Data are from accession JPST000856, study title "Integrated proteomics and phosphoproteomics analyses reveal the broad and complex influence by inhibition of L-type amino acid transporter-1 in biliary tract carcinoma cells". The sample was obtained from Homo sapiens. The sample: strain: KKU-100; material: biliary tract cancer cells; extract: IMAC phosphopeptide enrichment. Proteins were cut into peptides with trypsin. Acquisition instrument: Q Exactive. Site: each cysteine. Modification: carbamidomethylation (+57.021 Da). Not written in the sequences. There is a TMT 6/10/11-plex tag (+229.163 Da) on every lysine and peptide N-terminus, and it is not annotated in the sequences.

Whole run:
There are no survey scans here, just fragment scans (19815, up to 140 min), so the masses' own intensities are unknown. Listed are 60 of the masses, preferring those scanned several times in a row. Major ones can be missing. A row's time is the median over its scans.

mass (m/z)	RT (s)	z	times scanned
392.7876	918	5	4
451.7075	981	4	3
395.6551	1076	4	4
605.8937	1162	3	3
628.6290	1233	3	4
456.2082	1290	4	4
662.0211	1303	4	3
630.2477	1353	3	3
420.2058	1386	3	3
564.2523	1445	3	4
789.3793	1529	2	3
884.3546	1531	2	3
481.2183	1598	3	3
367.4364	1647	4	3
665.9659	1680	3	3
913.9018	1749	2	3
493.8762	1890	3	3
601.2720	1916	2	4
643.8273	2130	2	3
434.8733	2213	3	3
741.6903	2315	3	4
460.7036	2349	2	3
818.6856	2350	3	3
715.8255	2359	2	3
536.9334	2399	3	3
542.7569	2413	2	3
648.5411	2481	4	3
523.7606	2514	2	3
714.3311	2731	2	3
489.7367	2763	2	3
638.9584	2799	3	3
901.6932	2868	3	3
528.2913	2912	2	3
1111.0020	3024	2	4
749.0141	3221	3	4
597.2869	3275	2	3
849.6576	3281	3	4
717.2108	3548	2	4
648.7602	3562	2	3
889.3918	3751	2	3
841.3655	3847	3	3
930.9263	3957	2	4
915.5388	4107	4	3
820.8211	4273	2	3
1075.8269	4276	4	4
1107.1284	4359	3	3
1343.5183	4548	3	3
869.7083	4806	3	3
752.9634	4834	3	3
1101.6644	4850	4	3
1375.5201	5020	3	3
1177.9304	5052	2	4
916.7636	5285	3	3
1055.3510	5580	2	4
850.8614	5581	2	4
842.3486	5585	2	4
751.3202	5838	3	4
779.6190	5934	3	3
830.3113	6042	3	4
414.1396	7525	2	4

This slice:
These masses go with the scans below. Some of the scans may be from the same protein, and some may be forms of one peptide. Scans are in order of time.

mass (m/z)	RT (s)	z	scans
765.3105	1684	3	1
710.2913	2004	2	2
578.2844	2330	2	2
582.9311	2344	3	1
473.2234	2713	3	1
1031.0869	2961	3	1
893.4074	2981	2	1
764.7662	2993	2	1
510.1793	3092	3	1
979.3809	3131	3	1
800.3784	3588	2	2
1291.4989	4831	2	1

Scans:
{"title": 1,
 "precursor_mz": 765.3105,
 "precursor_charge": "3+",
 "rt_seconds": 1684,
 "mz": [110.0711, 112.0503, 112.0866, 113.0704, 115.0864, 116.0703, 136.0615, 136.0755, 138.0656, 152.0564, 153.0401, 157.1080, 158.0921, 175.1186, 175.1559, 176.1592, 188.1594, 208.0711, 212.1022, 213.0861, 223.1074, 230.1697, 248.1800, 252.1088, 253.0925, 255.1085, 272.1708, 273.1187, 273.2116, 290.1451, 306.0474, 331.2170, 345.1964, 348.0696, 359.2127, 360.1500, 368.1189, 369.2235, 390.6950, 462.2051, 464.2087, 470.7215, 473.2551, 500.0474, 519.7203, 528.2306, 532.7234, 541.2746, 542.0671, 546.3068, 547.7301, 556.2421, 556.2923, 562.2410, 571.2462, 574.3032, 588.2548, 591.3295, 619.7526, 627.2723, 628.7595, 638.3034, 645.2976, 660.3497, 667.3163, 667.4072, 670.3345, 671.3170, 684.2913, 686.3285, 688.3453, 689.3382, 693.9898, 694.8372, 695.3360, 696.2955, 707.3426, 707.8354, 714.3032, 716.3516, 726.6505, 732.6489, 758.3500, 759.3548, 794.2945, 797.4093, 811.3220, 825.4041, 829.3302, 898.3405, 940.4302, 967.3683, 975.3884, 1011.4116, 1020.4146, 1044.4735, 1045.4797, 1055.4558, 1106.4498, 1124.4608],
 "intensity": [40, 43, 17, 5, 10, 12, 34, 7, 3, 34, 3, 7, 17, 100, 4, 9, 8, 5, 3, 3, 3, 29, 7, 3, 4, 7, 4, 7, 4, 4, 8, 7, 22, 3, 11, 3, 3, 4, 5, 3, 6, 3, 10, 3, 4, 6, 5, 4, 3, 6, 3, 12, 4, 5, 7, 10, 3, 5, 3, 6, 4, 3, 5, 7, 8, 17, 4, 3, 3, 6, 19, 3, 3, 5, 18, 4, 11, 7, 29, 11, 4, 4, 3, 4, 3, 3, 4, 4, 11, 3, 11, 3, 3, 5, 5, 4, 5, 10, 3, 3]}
Fragment annotation: y1 +R 175.1186, y2 +D 290.1451, y4 +SS 464.2087, y5 +Y 627.2723, y6 +S 714.3032, y7 +D 829.3302, b1 +E 359.2127, b2 +N 473.2551, b3 +T 574.3032, b4 +N 688.3453, b5 +H 825.4041, b6 +D 940.4302, b6++ 470.7215, b7 +D 1055.4558, b7++ 528.2306, y1-H2O 157.1080, y1-NH3 158.0921, y2-NH3 273.1187, y3-NH3 360.1500, y6-H2O 696.2955, y7-H2O 811.3220, y10-H3PO4++ 571.2462, y11-H3PO4++ 628.7595, b3-H2O 556.2923, b4-H2O 670.3345, b4-NH3 671.3170, b6-NH3++ 462.2051, b7-NH3++ 519.7203, b16-H3PO4++ 1011.4116, a1 331.2170, a3 546.3068, a4 660.3497, a5 797.4093, p-H3PO4+++ 732.6489, int. NH 252.1088, int. HD 253.0925, int. HDD 368.1189, immonium H 110.0711, immonium R-NH3 112.0866, immonium Y 136.0755, whole tag 230.1697
What it could be:
1. ENTNHDDS(+79.97)SRDSYSSDR (uncertain)
2. ENTNHDDSS(+79.97)RDSYSSDR (uncertain)
From: Chromodomain-helicase-DNA-binding protein 1 (CHD1, O14646)

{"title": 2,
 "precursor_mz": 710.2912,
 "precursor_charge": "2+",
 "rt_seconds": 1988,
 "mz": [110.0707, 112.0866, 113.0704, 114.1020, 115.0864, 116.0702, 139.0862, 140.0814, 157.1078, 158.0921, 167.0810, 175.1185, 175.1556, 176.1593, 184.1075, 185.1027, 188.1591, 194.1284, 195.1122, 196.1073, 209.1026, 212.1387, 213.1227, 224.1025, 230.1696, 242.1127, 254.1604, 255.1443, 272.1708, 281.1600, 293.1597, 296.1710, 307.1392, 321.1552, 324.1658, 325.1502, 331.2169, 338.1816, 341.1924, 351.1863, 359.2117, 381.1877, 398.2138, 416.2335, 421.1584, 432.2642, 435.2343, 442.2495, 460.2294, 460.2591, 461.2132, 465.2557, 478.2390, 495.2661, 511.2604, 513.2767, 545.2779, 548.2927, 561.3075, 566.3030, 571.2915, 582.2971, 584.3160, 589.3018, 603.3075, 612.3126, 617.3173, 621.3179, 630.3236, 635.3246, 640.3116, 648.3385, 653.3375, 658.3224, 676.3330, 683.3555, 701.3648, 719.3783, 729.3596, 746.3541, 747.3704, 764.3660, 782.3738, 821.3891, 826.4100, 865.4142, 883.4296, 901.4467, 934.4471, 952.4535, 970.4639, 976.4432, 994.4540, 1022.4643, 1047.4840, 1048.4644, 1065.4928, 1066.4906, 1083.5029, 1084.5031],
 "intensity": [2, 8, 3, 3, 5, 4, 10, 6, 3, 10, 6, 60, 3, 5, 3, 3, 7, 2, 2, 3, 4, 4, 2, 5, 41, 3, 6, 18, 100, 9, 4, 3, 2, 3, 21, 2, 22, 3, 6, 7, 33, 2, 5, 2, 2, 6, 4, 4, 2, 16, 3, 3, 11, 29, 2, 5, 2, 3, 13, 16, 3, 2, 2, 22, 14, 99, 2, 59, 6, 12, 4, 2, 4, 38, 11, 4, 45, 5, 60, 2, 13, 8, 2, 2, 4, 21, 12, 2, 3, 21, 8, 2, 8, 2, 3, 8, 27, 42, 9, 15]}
Fragment annotation: y1 +R 175.1185, y2 +P 272.1708, b1 +E 359.2117, b2 +T 460.2591, b3 +E 589.3018, y1-H2O 157.1078, y1-NH3 158.0921, y2-H2O 254.1604, y2-NH3 255.1443, y3-H3PO4 341.1924, y3-H2O 421.1584, y4-H3PO4 398.2138, y5-H3PO4 495.2661, y6-H3PO4 566.3030, b2-H2O 442.2495, b3-H2O 571.2915, b4-H3PO4 658.3224, b5-H3PO4 729.3596, b6-H3PO4 826.4100, b7-H3PO4 883.4296, a1 331.2169, a2 432.2642, a3 561.3075, immonium R-NH3 112.0866, whole tag 230.1696
What it could be:
1. ETES(+79.97)APGS(+79.97)PR (probable)
From: La-related protein 1 (LARP1, Q6PKG0)

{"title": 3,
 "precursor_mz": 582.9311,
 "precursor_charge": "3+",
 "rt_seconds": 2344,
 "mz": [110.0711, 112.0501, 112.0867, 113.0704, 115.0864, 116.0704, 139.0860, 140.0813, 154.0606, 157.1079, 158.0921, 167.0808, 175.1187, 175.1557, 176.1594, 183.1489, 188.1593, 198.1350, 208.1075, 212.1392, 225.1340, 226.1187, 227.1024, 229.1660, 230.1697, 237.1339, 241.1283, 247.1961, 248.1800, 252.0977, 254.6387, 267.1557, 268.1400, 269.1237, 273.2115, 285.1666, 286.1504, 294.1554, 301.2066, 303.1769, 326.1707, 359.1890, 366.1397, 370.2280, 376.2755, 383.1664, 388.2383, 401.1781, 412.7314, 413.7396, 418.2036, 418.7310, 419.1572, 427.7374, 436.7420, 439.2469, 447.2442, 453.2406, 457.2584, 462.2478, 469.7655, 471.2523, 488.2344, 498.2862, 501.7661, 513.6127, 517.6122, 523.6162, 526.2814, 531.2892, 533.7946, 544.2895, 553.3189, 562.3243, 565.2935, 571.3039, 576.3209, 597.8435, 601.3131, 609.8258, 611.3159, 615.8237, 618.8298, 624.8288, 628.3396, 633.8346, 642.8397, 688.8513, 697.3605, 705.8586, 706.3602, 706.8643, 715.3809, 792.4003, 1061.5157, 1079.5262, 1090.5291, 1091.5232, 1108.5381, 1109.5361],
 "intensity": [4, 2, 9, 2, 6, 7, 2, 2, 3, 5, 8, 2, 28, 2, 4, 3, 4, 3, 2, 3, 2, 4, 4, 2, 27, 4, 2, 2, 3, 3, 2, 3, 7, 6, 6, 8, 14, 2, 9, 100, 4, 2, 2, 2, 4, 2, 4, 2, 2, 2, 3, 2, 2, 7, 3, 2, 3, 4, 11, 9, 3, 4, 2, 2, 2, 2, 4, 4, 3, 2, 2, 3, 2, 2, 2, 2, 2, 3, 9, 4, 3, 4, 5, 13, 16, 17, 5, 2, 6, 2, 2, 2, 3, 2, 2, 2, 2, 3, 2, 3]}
Fragment annotation: y1 +R 175.1187, y2 +Q 303.1769, y3 +D 418.2036, y4 +L 531.2892, y5 +P 628.3396, b1 +A 301.2066, b2 +S 388.2383, y1-H2O 157.1079, y1-NH3 158.0921, y2-H2O 285.1666, y2-NH3 286.1504, y3-NH3 401.1781, y5-NH3 611.3159, y6-H3PO4 697.3605, b2-H2O 370.2280, b3-H3PO4 457.2584, b4-H3PO4 544.2895, b5-H3PO4 601.3131, b7-H3PO4++ 427.7374, a1 273.2115, int. PLD 326.1707, immonium R-NH3 112.0867, whole tag 230.1697
What it could be:
1. ASS(+79.97)SGPRS(+79.97)PLDQR (favoured)
2. ASSS(+79.97)GPRS(+79.97)PLDQR (outside chance)
From: Chromodomain-helicase-DNA-binding protein 1 (CHD1, O14646)

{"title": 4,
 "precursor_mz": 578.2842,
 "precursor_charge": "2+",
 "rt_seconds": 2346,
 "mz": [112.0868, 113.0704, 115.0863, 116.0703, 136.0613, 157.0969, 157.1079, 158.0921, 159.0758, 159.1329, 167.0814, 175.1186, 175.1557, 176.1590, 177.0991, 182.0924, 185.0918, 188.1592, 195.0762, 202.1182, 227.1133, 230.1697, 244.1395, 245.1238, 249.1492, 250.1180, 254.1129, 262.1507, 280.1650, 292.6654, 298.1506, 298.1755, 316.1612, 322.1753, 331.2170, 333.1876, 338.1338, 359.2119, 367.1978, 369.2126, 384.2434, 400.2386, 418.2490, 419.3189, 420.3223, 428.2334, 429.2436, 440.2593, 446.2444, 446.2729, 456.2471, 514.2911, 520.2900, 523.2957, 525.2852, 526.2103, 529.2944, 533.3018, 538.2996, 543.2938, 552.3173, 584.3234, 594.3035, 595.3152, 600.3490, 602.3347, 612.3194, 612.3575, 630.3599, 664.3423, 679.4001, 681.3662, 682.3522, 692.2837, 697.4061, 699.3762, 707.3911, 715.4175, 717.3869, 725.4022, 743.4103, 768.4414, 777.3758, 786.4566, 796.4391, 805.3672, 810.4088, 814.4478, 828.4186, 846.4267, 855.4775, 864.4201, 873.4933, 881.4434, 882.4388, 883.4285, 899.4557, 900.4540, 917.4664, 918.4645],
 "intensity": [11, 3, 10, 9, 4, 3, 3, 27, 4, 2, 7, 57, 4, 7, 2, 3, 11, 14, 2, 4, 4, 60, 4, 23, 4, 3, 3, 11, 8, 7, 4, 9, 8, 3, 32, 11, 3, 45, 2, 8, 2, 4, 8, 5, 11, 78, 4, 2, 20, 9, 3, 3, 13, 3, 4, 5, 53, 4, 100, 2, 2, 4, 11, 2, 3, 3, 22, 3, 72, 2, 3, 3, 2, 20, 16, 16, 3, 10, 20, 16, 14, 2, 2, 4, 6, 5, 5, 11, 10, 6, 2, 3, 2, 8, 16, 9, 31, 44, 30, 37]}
Fragment annotation: y1 +R 175.1186, y2 +S 262.1507, y3 +A 333.1876, y4 +L 446.2729, y5 +S 533.3018, y6 +P 630.3599, b1 +E 359.2119, b2 +S(+79.97) 526.2103, y1-H2O 157.1079, y1-NH3 158.0921, y2-H2O 244.1395, y2-NH3 245.1238, y3-NH3 316.1612, y4-NH3 429.2436, y7-H3PO4 699.3762, b2-H3PO4 428.2334, b3-H3PO4 525.2852, b4-H3PO4 612.3194, b4-H2O 692.2837, b5-H3PO4 725.4022, b5-H2O 805.3672, b6-H3PO4 796.4391, a1 331.2170, p-H3PO4++ 529.2944, int. PS-CO 157.0969, int. AS 159.0758, int. PS-H2O 167.0814, int. PS 185.0918, int. PSL-H2O 280.1650, int. PSL 298.1755, int. PSLA 369.2126, int. PSLAS 456.2471, immonium R-NH3 112.0868, whole tag 230.1697
What it could be:
1. ES(+79.97)PSLASR (secure)
From: Ataxin-2-like protein (ATXN2L, Q8WWM7)

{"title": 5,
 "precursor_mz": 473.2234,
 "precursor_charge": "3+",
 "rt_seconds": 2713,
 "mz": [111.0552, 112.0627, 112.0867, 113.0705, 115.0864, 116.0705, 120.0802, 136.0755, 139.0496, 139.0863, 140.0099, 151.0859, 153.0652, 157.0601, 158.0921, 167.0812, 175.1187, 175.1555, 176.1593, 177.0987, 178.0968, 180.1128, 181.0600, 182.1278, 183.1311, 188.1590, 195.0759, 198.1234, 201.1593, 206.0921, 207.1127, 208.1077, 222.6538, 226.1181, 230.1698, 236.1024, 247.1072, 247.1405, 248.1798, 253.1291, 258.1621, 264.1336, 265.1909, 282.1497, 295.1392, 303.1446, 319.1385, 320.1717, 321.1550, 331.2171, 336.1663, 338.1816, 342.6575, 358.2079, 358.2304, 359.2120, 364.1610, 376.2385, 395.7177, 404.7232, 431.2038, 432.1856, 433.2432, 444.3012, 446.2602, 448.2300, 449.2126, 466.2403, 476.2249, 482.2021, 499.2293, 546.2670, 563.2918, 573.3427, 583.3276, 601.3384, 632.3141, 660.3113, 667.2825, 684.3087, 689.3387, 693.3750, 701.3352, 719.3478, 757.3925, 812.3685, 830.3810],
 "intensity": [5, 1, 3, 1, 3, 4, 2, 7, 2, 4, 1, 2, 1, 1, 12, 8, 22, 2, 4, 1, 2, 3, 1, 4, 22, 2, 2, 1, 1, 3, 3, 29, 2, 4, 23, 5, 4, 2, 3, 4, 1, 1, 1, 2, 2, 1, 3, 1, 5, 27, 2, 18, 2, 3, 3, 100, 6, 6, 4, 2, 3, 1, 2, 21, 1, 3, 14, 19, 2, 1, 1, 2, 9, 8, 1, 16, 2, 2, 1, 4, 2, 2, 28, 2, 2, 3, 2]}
Fragment annotation: y1 +R 175.1187, y2 +Y 338.1816, y3 +Q 466.2403, y4 +P 563.2918, y4++ 282.1497, b1 +E 359.2120, b3 +IE 601.3384, y1-NH3 158.0921, y2-H2O 320.1717, y2-NH3 321.1550, y3-H2O 448.2300, y3-NH3 449.2126, y4-NH3 546.2670, y5-H3PO4 632.3141, y6-H3PO4 719.3478, b3-H2O 583.3276, b5-H3PO4 757.3925, a1 331.2171, a2 444.3012, a3 573.3427, int. PQ-CO 198.1234, int. PQ 226.1181, immonium R-NH3 112.0867, immonium Y 136.0755, whole tag 230.1698
What it could be:
1. EIESS(+79.97)PQYR (probable)
2. EIES(+79.97)SPQYR (outside chance)
From: Ataxin-2-like protein (ATXN2L, Q8WWM7)

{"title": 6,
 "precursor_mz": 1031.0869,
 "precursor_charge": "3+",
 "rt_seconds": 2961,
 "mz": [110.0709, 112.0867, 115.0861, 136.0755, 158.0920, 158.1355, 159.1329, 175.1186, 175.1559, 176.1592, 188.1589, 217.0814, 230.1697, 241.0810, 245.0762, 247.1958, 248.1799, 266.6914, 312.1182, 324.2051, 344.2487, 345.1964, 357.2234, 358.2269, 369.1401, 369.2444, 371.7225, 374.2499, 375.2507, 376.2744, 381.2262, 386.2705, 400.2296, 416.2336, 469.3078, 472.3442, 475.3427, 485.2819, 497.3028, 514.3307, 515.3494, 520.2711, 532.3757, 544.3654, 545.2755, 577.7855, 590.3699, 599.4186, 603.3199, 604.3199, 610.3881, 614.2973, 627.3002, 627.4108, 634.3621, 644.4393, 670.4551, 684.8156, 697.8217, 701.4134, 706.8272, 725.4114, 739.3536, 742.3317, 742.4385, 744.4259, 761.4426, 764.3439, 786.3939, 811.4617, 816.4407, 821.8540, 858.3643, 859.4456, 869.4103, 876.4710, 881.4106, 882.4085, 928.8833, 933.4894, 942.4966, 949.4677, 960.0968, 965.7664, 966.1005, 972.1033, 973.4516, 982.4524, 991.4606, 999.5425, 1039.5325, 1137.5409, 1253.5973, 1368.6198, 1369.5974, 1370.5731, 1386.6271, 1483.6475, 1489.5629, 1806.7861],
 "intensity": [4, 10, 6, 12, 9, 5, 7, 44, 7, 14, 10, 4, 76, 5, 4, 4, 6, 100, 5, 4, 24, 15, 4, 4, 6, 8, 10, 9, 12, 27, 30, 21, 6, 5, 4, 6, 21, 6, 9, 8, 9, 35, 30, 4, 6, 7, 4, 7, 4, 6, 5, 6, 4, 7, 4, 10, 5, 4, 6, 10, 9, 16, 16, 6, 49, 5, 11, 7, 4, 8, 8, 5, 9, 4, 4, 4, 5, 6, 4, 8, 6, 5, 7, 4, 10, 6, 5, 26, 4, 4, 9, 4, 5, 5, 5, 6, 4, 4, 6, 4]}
Fragment annotation: y1 +R 175.1186, y2 +K 532.3757, y2++ 266.6914, y3++ +D 324.2051, y4 +N 761.4426, y4++ 381.2262, y5 +D 876.4710, y6 +Y 1039.5325, y6++ 520.2711, y7++ +D 577.7855, y9++ +EE 706.8272, y10++ +D 764.3439, y11++ +D 821.8540, b1 +R 386.2705, b2 +Q 514.3307, b3 +I 627.4108, b4 +D 742.4385, b4++ 371.7225, y1-NH3 158.0920, y2-NH3 515.3494, y4-NH3 744.4259, y5-NH3 859.4456, y7-NH3 1137.5409, y9-H2O++ 697.8217, b2-NH3 497.3028, b3-NH3 610.3881, b4-NH3 725.4114, b5-H3PO4 811.4617, a3 599.4186, int. ED-CO 217.0814, int. ED 245.0762, immonium R-NH3 112.0867, immonium Y 136.0755, whole tag 230.1697
What it could be:
1. RQIDS(+79.97)S(+79.97)EEDDDEEDYDNDKR (secure)
From: Chromodomain-helicase-DNA-binding protein 1 (CHD1, O14646)

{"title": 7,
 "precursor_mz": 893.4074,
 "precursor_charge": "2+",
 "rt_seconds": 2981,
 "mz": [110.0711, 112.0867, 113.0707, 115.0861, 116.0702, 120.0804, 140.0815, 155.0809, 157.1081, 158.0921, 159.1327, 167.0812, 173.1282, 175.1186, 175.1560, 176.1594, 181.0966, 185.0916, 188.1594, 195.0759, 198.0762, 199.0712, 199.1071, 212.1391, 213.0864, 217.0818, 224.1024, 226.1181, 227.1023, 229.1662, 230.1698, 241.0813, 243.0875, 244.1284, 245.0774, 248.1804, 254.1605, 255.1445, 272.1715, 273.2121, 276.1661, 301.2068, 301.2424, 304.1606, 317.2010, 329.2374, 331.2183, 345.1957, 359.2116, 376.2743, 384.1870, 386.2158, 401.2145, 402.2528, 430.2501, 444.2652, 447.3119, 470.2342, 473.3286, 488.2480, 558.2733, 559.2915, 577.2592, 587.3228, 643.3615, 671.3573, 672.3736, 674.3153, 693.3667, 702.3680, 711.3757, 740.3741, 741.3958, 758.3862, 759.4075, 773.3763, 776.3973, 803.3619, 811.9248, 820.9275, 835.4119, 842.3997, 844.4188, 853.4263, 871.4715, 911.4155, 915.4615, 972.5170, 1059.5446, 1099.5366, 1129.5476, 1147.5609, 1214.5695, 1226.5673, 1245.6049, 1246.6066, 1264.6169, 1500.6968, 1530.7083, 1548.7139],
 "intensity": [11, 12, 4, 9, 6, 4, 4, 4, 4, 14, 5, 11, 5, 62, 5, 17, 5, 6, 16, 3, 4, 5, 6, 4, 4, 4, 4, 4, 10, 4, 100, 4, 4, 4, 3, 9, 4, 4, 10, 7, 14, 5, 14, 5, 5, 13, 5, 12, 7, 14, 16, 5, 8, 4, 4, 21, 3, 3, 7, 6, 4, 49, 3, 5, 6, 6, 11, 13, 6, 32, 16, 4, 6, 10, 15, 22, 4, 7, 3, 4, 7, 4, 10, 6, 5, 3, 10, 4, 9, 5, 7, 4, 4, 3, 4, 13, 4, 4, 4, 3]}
Fragment annotation: y1 +R 175.1186, y2 +E 304.1606, y3 +P 401.2145, y4 +S 488.2480, y7 +PTS 773.3763, b1 +V 329.2374, b2 +D 444.2652, b3 +D 559.2915, b4 +L 672.3736, b5 +S 759.4075, y1-H2O 157.1081, y1-NH3 158.0921, y3-NH3 384.1870, y4-H2O 470.2342, y8-H3PO4 842.3997, y11-H3PO4 1129.5476, b5-H2O 741.3958, b7-H3PO4 915.4615, a1 301.2424, p-H3PO4++ 844.4188, immonium R-NH3 112.0867, whole tag 230.1698
What it could be:
1. VDDLSSS(+79.97)PTSSPER (probable)
From: DDB1- and CUL4-associated factor 5 (DCAF5, Q96JK2)

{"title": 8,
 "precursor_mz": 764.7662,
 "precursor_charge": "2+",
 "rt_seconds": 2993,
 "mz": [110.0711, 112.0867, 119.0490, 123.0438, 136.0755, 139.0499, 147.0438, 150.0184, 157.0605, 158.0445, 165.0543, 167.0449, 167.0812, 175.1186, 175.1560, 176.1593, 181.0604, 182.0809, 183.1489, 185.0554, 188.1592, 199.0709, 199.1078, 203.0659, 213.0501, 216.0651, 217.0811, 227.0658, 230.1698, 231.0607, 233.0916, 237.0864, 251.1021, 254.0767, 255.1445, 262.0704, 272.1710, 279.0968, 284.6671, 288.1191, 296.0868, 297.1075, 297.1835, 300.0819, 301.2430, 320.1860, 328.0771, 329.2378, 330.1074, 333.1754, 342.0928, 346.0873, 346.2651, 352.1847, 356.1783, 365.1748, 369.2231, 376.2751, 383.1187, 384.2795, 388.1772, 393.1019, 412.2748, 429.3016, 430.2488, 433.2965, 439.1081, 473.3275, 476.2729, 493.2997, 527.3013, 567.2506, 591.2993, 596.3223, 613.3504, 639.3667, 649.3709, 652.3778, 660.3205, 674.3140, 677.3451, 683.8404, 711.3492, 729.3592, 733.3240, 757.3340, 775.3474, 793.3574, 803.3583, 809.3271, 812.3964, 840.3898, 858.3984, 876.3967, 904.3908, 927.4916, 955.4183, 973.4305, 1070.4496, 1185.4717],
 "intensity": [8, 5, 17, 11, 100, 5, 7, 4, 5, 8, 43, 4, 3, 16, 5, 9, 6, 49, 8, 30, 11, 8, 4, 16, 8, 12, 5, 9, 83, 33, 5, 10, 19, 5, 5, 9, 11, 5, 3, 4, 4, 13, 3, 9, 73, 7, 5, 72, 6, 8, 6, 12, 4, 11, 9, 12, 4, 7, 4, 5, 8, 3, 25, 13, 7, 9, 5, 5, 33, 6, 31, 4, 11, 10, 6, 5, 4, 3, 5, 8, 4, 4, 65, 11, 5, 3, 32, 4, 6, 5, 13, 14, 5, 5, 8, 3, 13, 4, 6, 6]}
Fragment annotation: y1 +Y 182.0809, y2 +D 297.1075, b1 +V 329.2378, b2 +M(+15.99) 476.2729, b3 +D 591.2993, y2-H2O 279.0968, b2-CH4SO 412.2748, b3-CH4SO 527.3013, b4-H3PO4 660.3205, b5-H3PO4 775.3474, b5-CH4SO 809.3271, b6-H3PO4 904.3908, a1 301.2430, int. DDD 346.0873, immonium Y 136.0755, whole tag 230.1698
What it could be:
1. VM(+15.99)DS(+79.97)DEDDDY (secure)
From: Programmed cell death protein 5 (PDCD5, O14737)

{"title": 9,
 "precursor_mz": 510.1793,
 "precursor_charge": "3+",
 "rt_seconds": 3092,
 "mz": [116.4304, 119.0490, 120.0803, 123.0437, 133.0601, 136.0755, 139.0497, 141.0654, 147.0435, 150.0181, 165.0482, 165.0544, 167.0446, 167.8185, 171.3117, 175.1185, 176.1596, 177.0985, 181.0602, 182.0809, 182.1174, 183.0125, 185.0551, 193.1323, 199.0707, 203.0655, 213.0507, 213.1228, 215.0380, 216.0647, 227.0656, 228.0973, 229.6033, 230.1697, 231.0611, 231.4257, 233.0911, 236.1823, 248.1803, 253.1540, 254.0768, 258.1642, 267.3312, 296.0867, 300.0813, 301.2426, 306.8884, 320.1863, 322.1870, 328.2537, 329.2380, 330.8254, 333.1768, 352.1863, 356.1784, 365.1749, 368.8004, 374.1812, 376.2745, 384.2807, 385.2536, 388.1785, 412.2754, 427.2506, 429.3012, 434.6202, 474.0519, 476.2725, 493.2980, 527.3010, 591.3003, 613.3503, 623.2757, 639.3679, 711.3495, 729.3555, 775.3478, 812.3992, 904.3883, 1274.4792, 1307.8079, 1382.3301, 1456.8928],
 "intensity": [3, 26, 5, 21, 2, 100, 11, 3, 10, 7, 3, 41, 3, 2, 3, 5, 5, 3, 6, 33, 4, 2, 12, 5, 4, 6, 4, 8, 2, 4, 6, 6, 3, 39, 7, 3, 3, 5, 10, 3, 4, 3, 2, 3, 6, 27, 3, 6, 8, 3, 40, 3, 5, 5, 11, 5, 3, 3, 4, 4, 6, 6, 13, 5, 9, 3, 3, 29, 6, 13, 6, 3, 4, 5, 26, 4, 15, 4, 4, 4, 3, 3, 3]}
The same neutral mass as scan 8, at another charge, but 2 min later. Recurring here: that scan's b1, b2, b3 and y1.
Fragment annotation: y1 +Y 182.0809, b1 +V 329.2380, b2 +M(+15.99) 476.2725, b3 +D 591.3003, b2-CH4SO 412.2754, b3-CH4SO 527.3010, b5-H3PO4 775.3478, b6-H3PO4 904.3883, a1 301.2426, immonium Y 136.0755, whole tag 230.1697
What it could be:
1. VM(+15.99)DS(+79.97)DEDDDY (secure)
From: Programmed cell death protein 5 (PDCD5, O14737)

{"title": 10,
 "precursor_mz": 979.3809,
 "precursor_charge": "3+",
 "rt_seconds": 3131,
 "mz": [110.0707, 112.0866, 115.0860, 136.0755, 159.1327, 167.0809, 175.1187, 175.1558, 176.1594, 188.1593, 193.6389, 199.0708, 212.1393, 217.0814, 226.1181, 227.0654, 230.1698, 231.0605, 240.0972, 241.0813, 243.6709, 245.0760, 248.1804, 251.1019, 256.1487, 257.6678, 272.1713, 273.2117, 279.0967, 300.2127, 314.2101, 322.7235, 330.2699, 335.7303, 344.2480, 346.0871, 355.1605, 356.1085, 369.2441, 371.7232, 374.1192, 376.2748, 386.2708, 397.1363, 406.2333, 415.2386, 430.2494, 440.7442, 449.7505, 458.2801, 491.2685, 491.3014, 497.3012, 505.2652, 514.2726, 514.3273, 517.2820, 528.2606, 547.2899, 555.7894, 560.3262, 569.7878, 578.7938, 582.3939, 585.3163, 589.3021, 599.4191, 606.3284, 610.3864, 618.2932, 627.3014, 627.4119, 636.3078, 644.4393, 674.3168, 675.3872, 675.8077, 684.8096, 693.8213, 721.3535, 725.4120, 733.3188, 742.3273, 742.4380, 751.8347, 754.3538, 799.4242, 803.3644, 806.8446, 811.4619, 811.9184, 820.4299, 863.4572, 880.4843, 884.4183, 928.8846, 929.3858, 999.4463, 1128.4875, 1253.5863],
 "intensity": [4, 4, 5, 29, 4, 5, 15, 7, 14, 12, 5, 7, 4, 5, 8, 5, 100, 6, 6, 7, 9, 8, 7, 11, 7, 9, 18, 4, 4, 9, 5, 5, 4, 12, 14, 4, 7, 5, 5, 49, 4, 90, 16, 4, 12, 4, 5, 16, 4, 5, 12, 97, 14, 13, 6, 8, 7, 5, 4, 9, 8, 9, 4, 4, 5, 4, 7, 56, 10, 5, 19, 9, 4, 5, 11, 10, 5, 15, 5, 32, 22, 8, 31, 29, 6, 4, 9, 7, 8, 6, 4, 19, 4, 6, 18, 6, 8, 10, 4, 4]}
Relative to scan 6, the neutral mass is about 155.12 Da lighter. Shared peaks include scan 6's b1, b2, b3, b4 and b4++. Shifted by that mass: that scan's y4 to 606.3284 (y3 here), y5 to 721.3535 (y4 here).
Fragment annotation: y1 +K 376.2748, y2 +D 491.3014, y3 +N(+0.98) 606.3284, y4 +D 721.3535, b1 +R 386.2708, b1++ 193.6389, b2 +Q 514.3273, b2++ 257.6678, b3 +I 627.4119, b3++ 314.2101, b4 +D 742.4380, b4++ 371.7232, b5++ +S 415.2386, y3-NH3 589.3021, b2-NH3 497.3012, b3-NH3 610.3864, b4-NH3 725.4120, b5-H2O 811.4619, b5-H2O++ 406.2333, b6-H3PO4++ 449.7505, b7-H3PO4++ 514.2726, b8-H3PO4++ 578.7938, b9-H3PO4++ 636.3078, b10-H3PO4++ 693.8213, a3 599.4191, int. ED-CO 217.0814, int. ED-H2O 227.0654, int. DD 231.0605, int. ED 245.0760, int. DDD 346.0871, int. EED-H2O 356.1085, int. EED 374.1192, immonium R-NH3 112.0866, immonium Y 136.0755, whole tag 230.1698
What it could be:
1. RQIDSS(+79.97)EEDDDEEDY(+79.97)DN(+0.98)DK (probable)
From: Chromodomain-helicase-DNA-binding protein 1 (CHD1, O14646)

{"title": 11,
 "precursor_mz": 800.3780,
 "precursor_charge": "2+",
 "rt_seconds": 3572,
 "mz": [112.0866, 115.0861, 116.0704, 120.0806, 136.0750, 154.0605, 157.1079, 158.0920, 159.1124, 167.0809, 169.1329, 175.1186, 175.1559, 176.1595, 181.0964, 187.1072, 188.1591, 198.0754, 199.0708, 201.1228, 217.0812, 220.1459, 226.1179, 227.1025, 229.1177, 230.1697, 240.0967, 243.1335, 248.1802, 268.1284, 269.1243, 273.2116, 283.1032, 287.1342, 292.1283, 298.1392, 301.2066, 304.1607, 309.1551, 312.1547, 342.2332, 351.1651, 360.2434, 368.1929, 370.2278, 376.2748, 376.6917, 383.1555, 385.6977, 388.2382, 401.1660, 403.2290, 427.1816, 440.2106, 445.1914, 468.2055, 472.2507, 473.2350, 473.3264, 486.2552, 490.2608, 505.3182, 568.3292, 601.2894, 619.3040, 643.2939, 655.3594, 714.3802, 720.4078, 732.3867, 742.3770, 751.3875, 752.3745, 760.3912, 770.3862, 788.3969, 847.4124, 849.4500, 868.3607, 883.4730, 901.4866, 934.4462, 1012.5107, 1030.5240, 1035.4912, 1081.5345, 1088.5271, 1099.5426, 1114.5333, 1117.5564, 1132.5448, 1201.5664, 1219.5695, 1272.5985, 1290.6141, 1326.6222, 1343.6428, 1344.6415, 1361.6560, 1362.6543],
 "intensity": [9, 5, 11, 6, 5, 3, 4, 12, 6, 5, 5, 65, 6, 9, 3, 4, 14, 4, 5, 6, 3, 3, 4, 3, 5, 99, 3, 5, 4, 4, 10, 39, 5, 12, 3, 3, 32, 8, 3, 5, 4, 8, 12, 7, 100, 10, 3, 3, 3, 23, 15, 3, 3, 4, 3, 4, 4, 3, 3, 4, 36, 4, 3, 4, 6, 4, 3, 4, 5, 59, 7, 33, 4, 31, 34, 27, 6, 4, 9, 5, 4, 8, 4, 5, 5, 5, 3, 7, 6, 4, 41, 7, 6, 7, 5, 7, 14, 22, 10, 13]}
Fragment annotation: y1 +R 175.1186, y2 +E 304.1607, y3 +V 403.2290, y4 +S 490.2608, y5 +E 619.3040, y6 +I 732.3867, y7 +D 847.4124, y8 +S 934.4462, y9 +T 1035.4912, y10 +P 1132.5448, b1 +A 301.2066, b2 +S(+79.97) 468.2055, b6 868.3607, y1-H2O 157.1079, y1-NH3 158.0920, y2-NH3 287.1342, y4-H2O 472.2507, y4-NH3 473.2350, y5-H2O 601.2894, y6-H2O 714.3802, y10-H2O 1114.5333, y11-H3PO4 1201.5664, b2-H3PO4 370.2278, b4-H3PO4 568.3292, b5-H3PO4 655.3594, b6-H3PO4 770.3862, b7-H3PO4 883.4730, b8-H3PO4 1012.5107, b9-H3PO4 1099.5426, a1 273.2116, a2 440.2106, p-H3PO4++ 751.3875, int. SV-CO 159.1124, int. SV 187.1072, int. ES-H2O 199.0708, int. DI-CO 201.1228, int. ES 217.0812, int. DI 229.1177, int. IE 243.1335, int. PTSD 401.1660, int. SDIE 445.1914, int. PTSDIE 643.2939, immonium R-NH3 112.0866, whole tag 230.1697
What it could be:
1. AS(+79.97)PTSDIESVER (secure)
From: DDB1- and CUL4-associated factor 5 (DCAF5, Q96JK2)

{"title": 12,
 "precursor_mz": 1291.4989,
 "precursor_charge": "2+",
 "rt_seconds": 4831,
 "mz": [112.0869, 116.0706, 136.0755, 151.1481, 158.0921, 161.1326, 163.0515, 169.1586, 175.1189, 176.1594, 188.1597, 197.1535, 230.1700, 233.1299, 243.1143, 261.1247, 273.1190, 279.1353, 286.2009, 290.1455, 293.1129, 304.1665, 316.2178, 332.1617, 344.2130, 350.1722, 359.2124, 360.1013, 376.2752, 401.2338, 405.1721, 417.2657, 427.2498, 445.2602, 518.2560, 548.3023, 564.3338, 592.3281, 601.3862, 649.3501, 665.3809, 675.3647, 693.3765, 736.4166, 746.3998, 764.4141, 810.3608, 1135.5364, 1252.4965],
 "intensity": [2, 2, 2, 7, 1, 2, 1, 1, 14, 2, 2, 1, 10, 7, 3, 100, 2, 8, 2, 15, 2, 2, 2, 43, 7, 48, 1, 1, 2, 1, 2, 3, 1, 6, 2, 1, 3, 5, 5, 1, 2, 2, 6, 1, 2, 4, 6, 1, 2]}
Fragment annotation: y1 +R 175.1189, y2 +D 290.1455, y3 +D 405.1721, y4 +I 518.2560, y6 +YE 810.3608, b1 +N 344.2130, b2 +T 445.2602, b3 +F 592.3281, b4 +T 693.3765, b5 +A 764.4141, y1-NH3 158.0921, y2-NH3 273.1190, y10-H3PO4 1252.4965, b2-H2O 427.2498, b4-H2O 675.3647, b5-H2O 746.3998, a1 316.2178, a2 417.2657, a3 564.3338, a4 665.3809, a5 736.4166, int. TFT-H2O 332.1617, int. TFT 350.1722, immonium R-NH3 112.0869, immonium Y 136.0755, whole tag 230.1700
What it could be:
1. NTFTAWS(+79.97)DEES(+79.97)DYEIDDR (secure)
From: La-related protein 1 (LARP1, Q6PKG0)

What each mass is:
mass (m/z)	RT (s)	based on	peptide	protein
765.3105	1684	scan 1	ENTNHDDS(+79.97)SRDSYSSDR (site uncertain)	CHD1
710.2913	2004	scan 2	ETES(+79.97)APGS(+79.97)PR	LARP1
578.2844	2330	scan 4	ES(+79.97)PSLASR	ATXN2L
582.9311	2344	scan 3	ASS(+79.97)SGPRS(+79.97)PLDQR (site uncertain)	CHD1
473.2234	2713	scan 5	EIESS(+79.97)PQYR (site uncertain)	ATXN2L
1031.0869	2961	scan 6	RQIDS(+79.97)S(+79.97)EEDDDEEDYDNDKR	CHD1
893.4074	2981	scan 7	VDDLSSS(+79.97)PTSSPER	DCAF5
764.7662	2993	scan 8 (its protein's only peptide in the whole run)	VM(+15.99)DS(+79.97)DEDDDY	PDCD5 (rests on one peptide)
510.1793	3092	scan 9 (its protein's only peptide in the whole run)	VM(+15.99)DS(+79.97)DEDDDY	PDCD5 (rests on one peptide)
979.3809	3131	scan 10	RQIDSS(+79.97)EEDDDEEDY(+79.97)DN(+0.98)DK	CHD1
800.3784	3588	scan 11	AS(+79.97)PTSDIESVER	DCAF5
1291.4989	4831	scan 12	NTFTAWS(+79.97)DEES(+79.97)DYEIDDR	LARP1

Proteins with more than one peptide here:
- Scans 1, 3, 6 and 10: 4 peptides of Chromodomain-helicase-DNA-binding protein 1 (CHD1, O14646). These scans cover residues 211-230, 1532-1548 and 1670-1682 of its 1710 residues.
- Scans 2 and 12: 2 peptides of La-related protein 1 (LARP1, Q6PKG0). These scans cover residues 514-523 and 621-638 of its 1096 residues.
- Scans 4 and 5: 2 peptides of Ataxin-2-like protein (ATXN2L, Q8WWM7). These scans cover residues 302-310 and 338-345 of its 1075 residues.
- Scans 7 and 11: 2 peptides of DDB1- and CUL4-associated factor 5 (DCAF5, Q96JK2). These scans cover residues 622-635 and 647-658 of its 942 residues.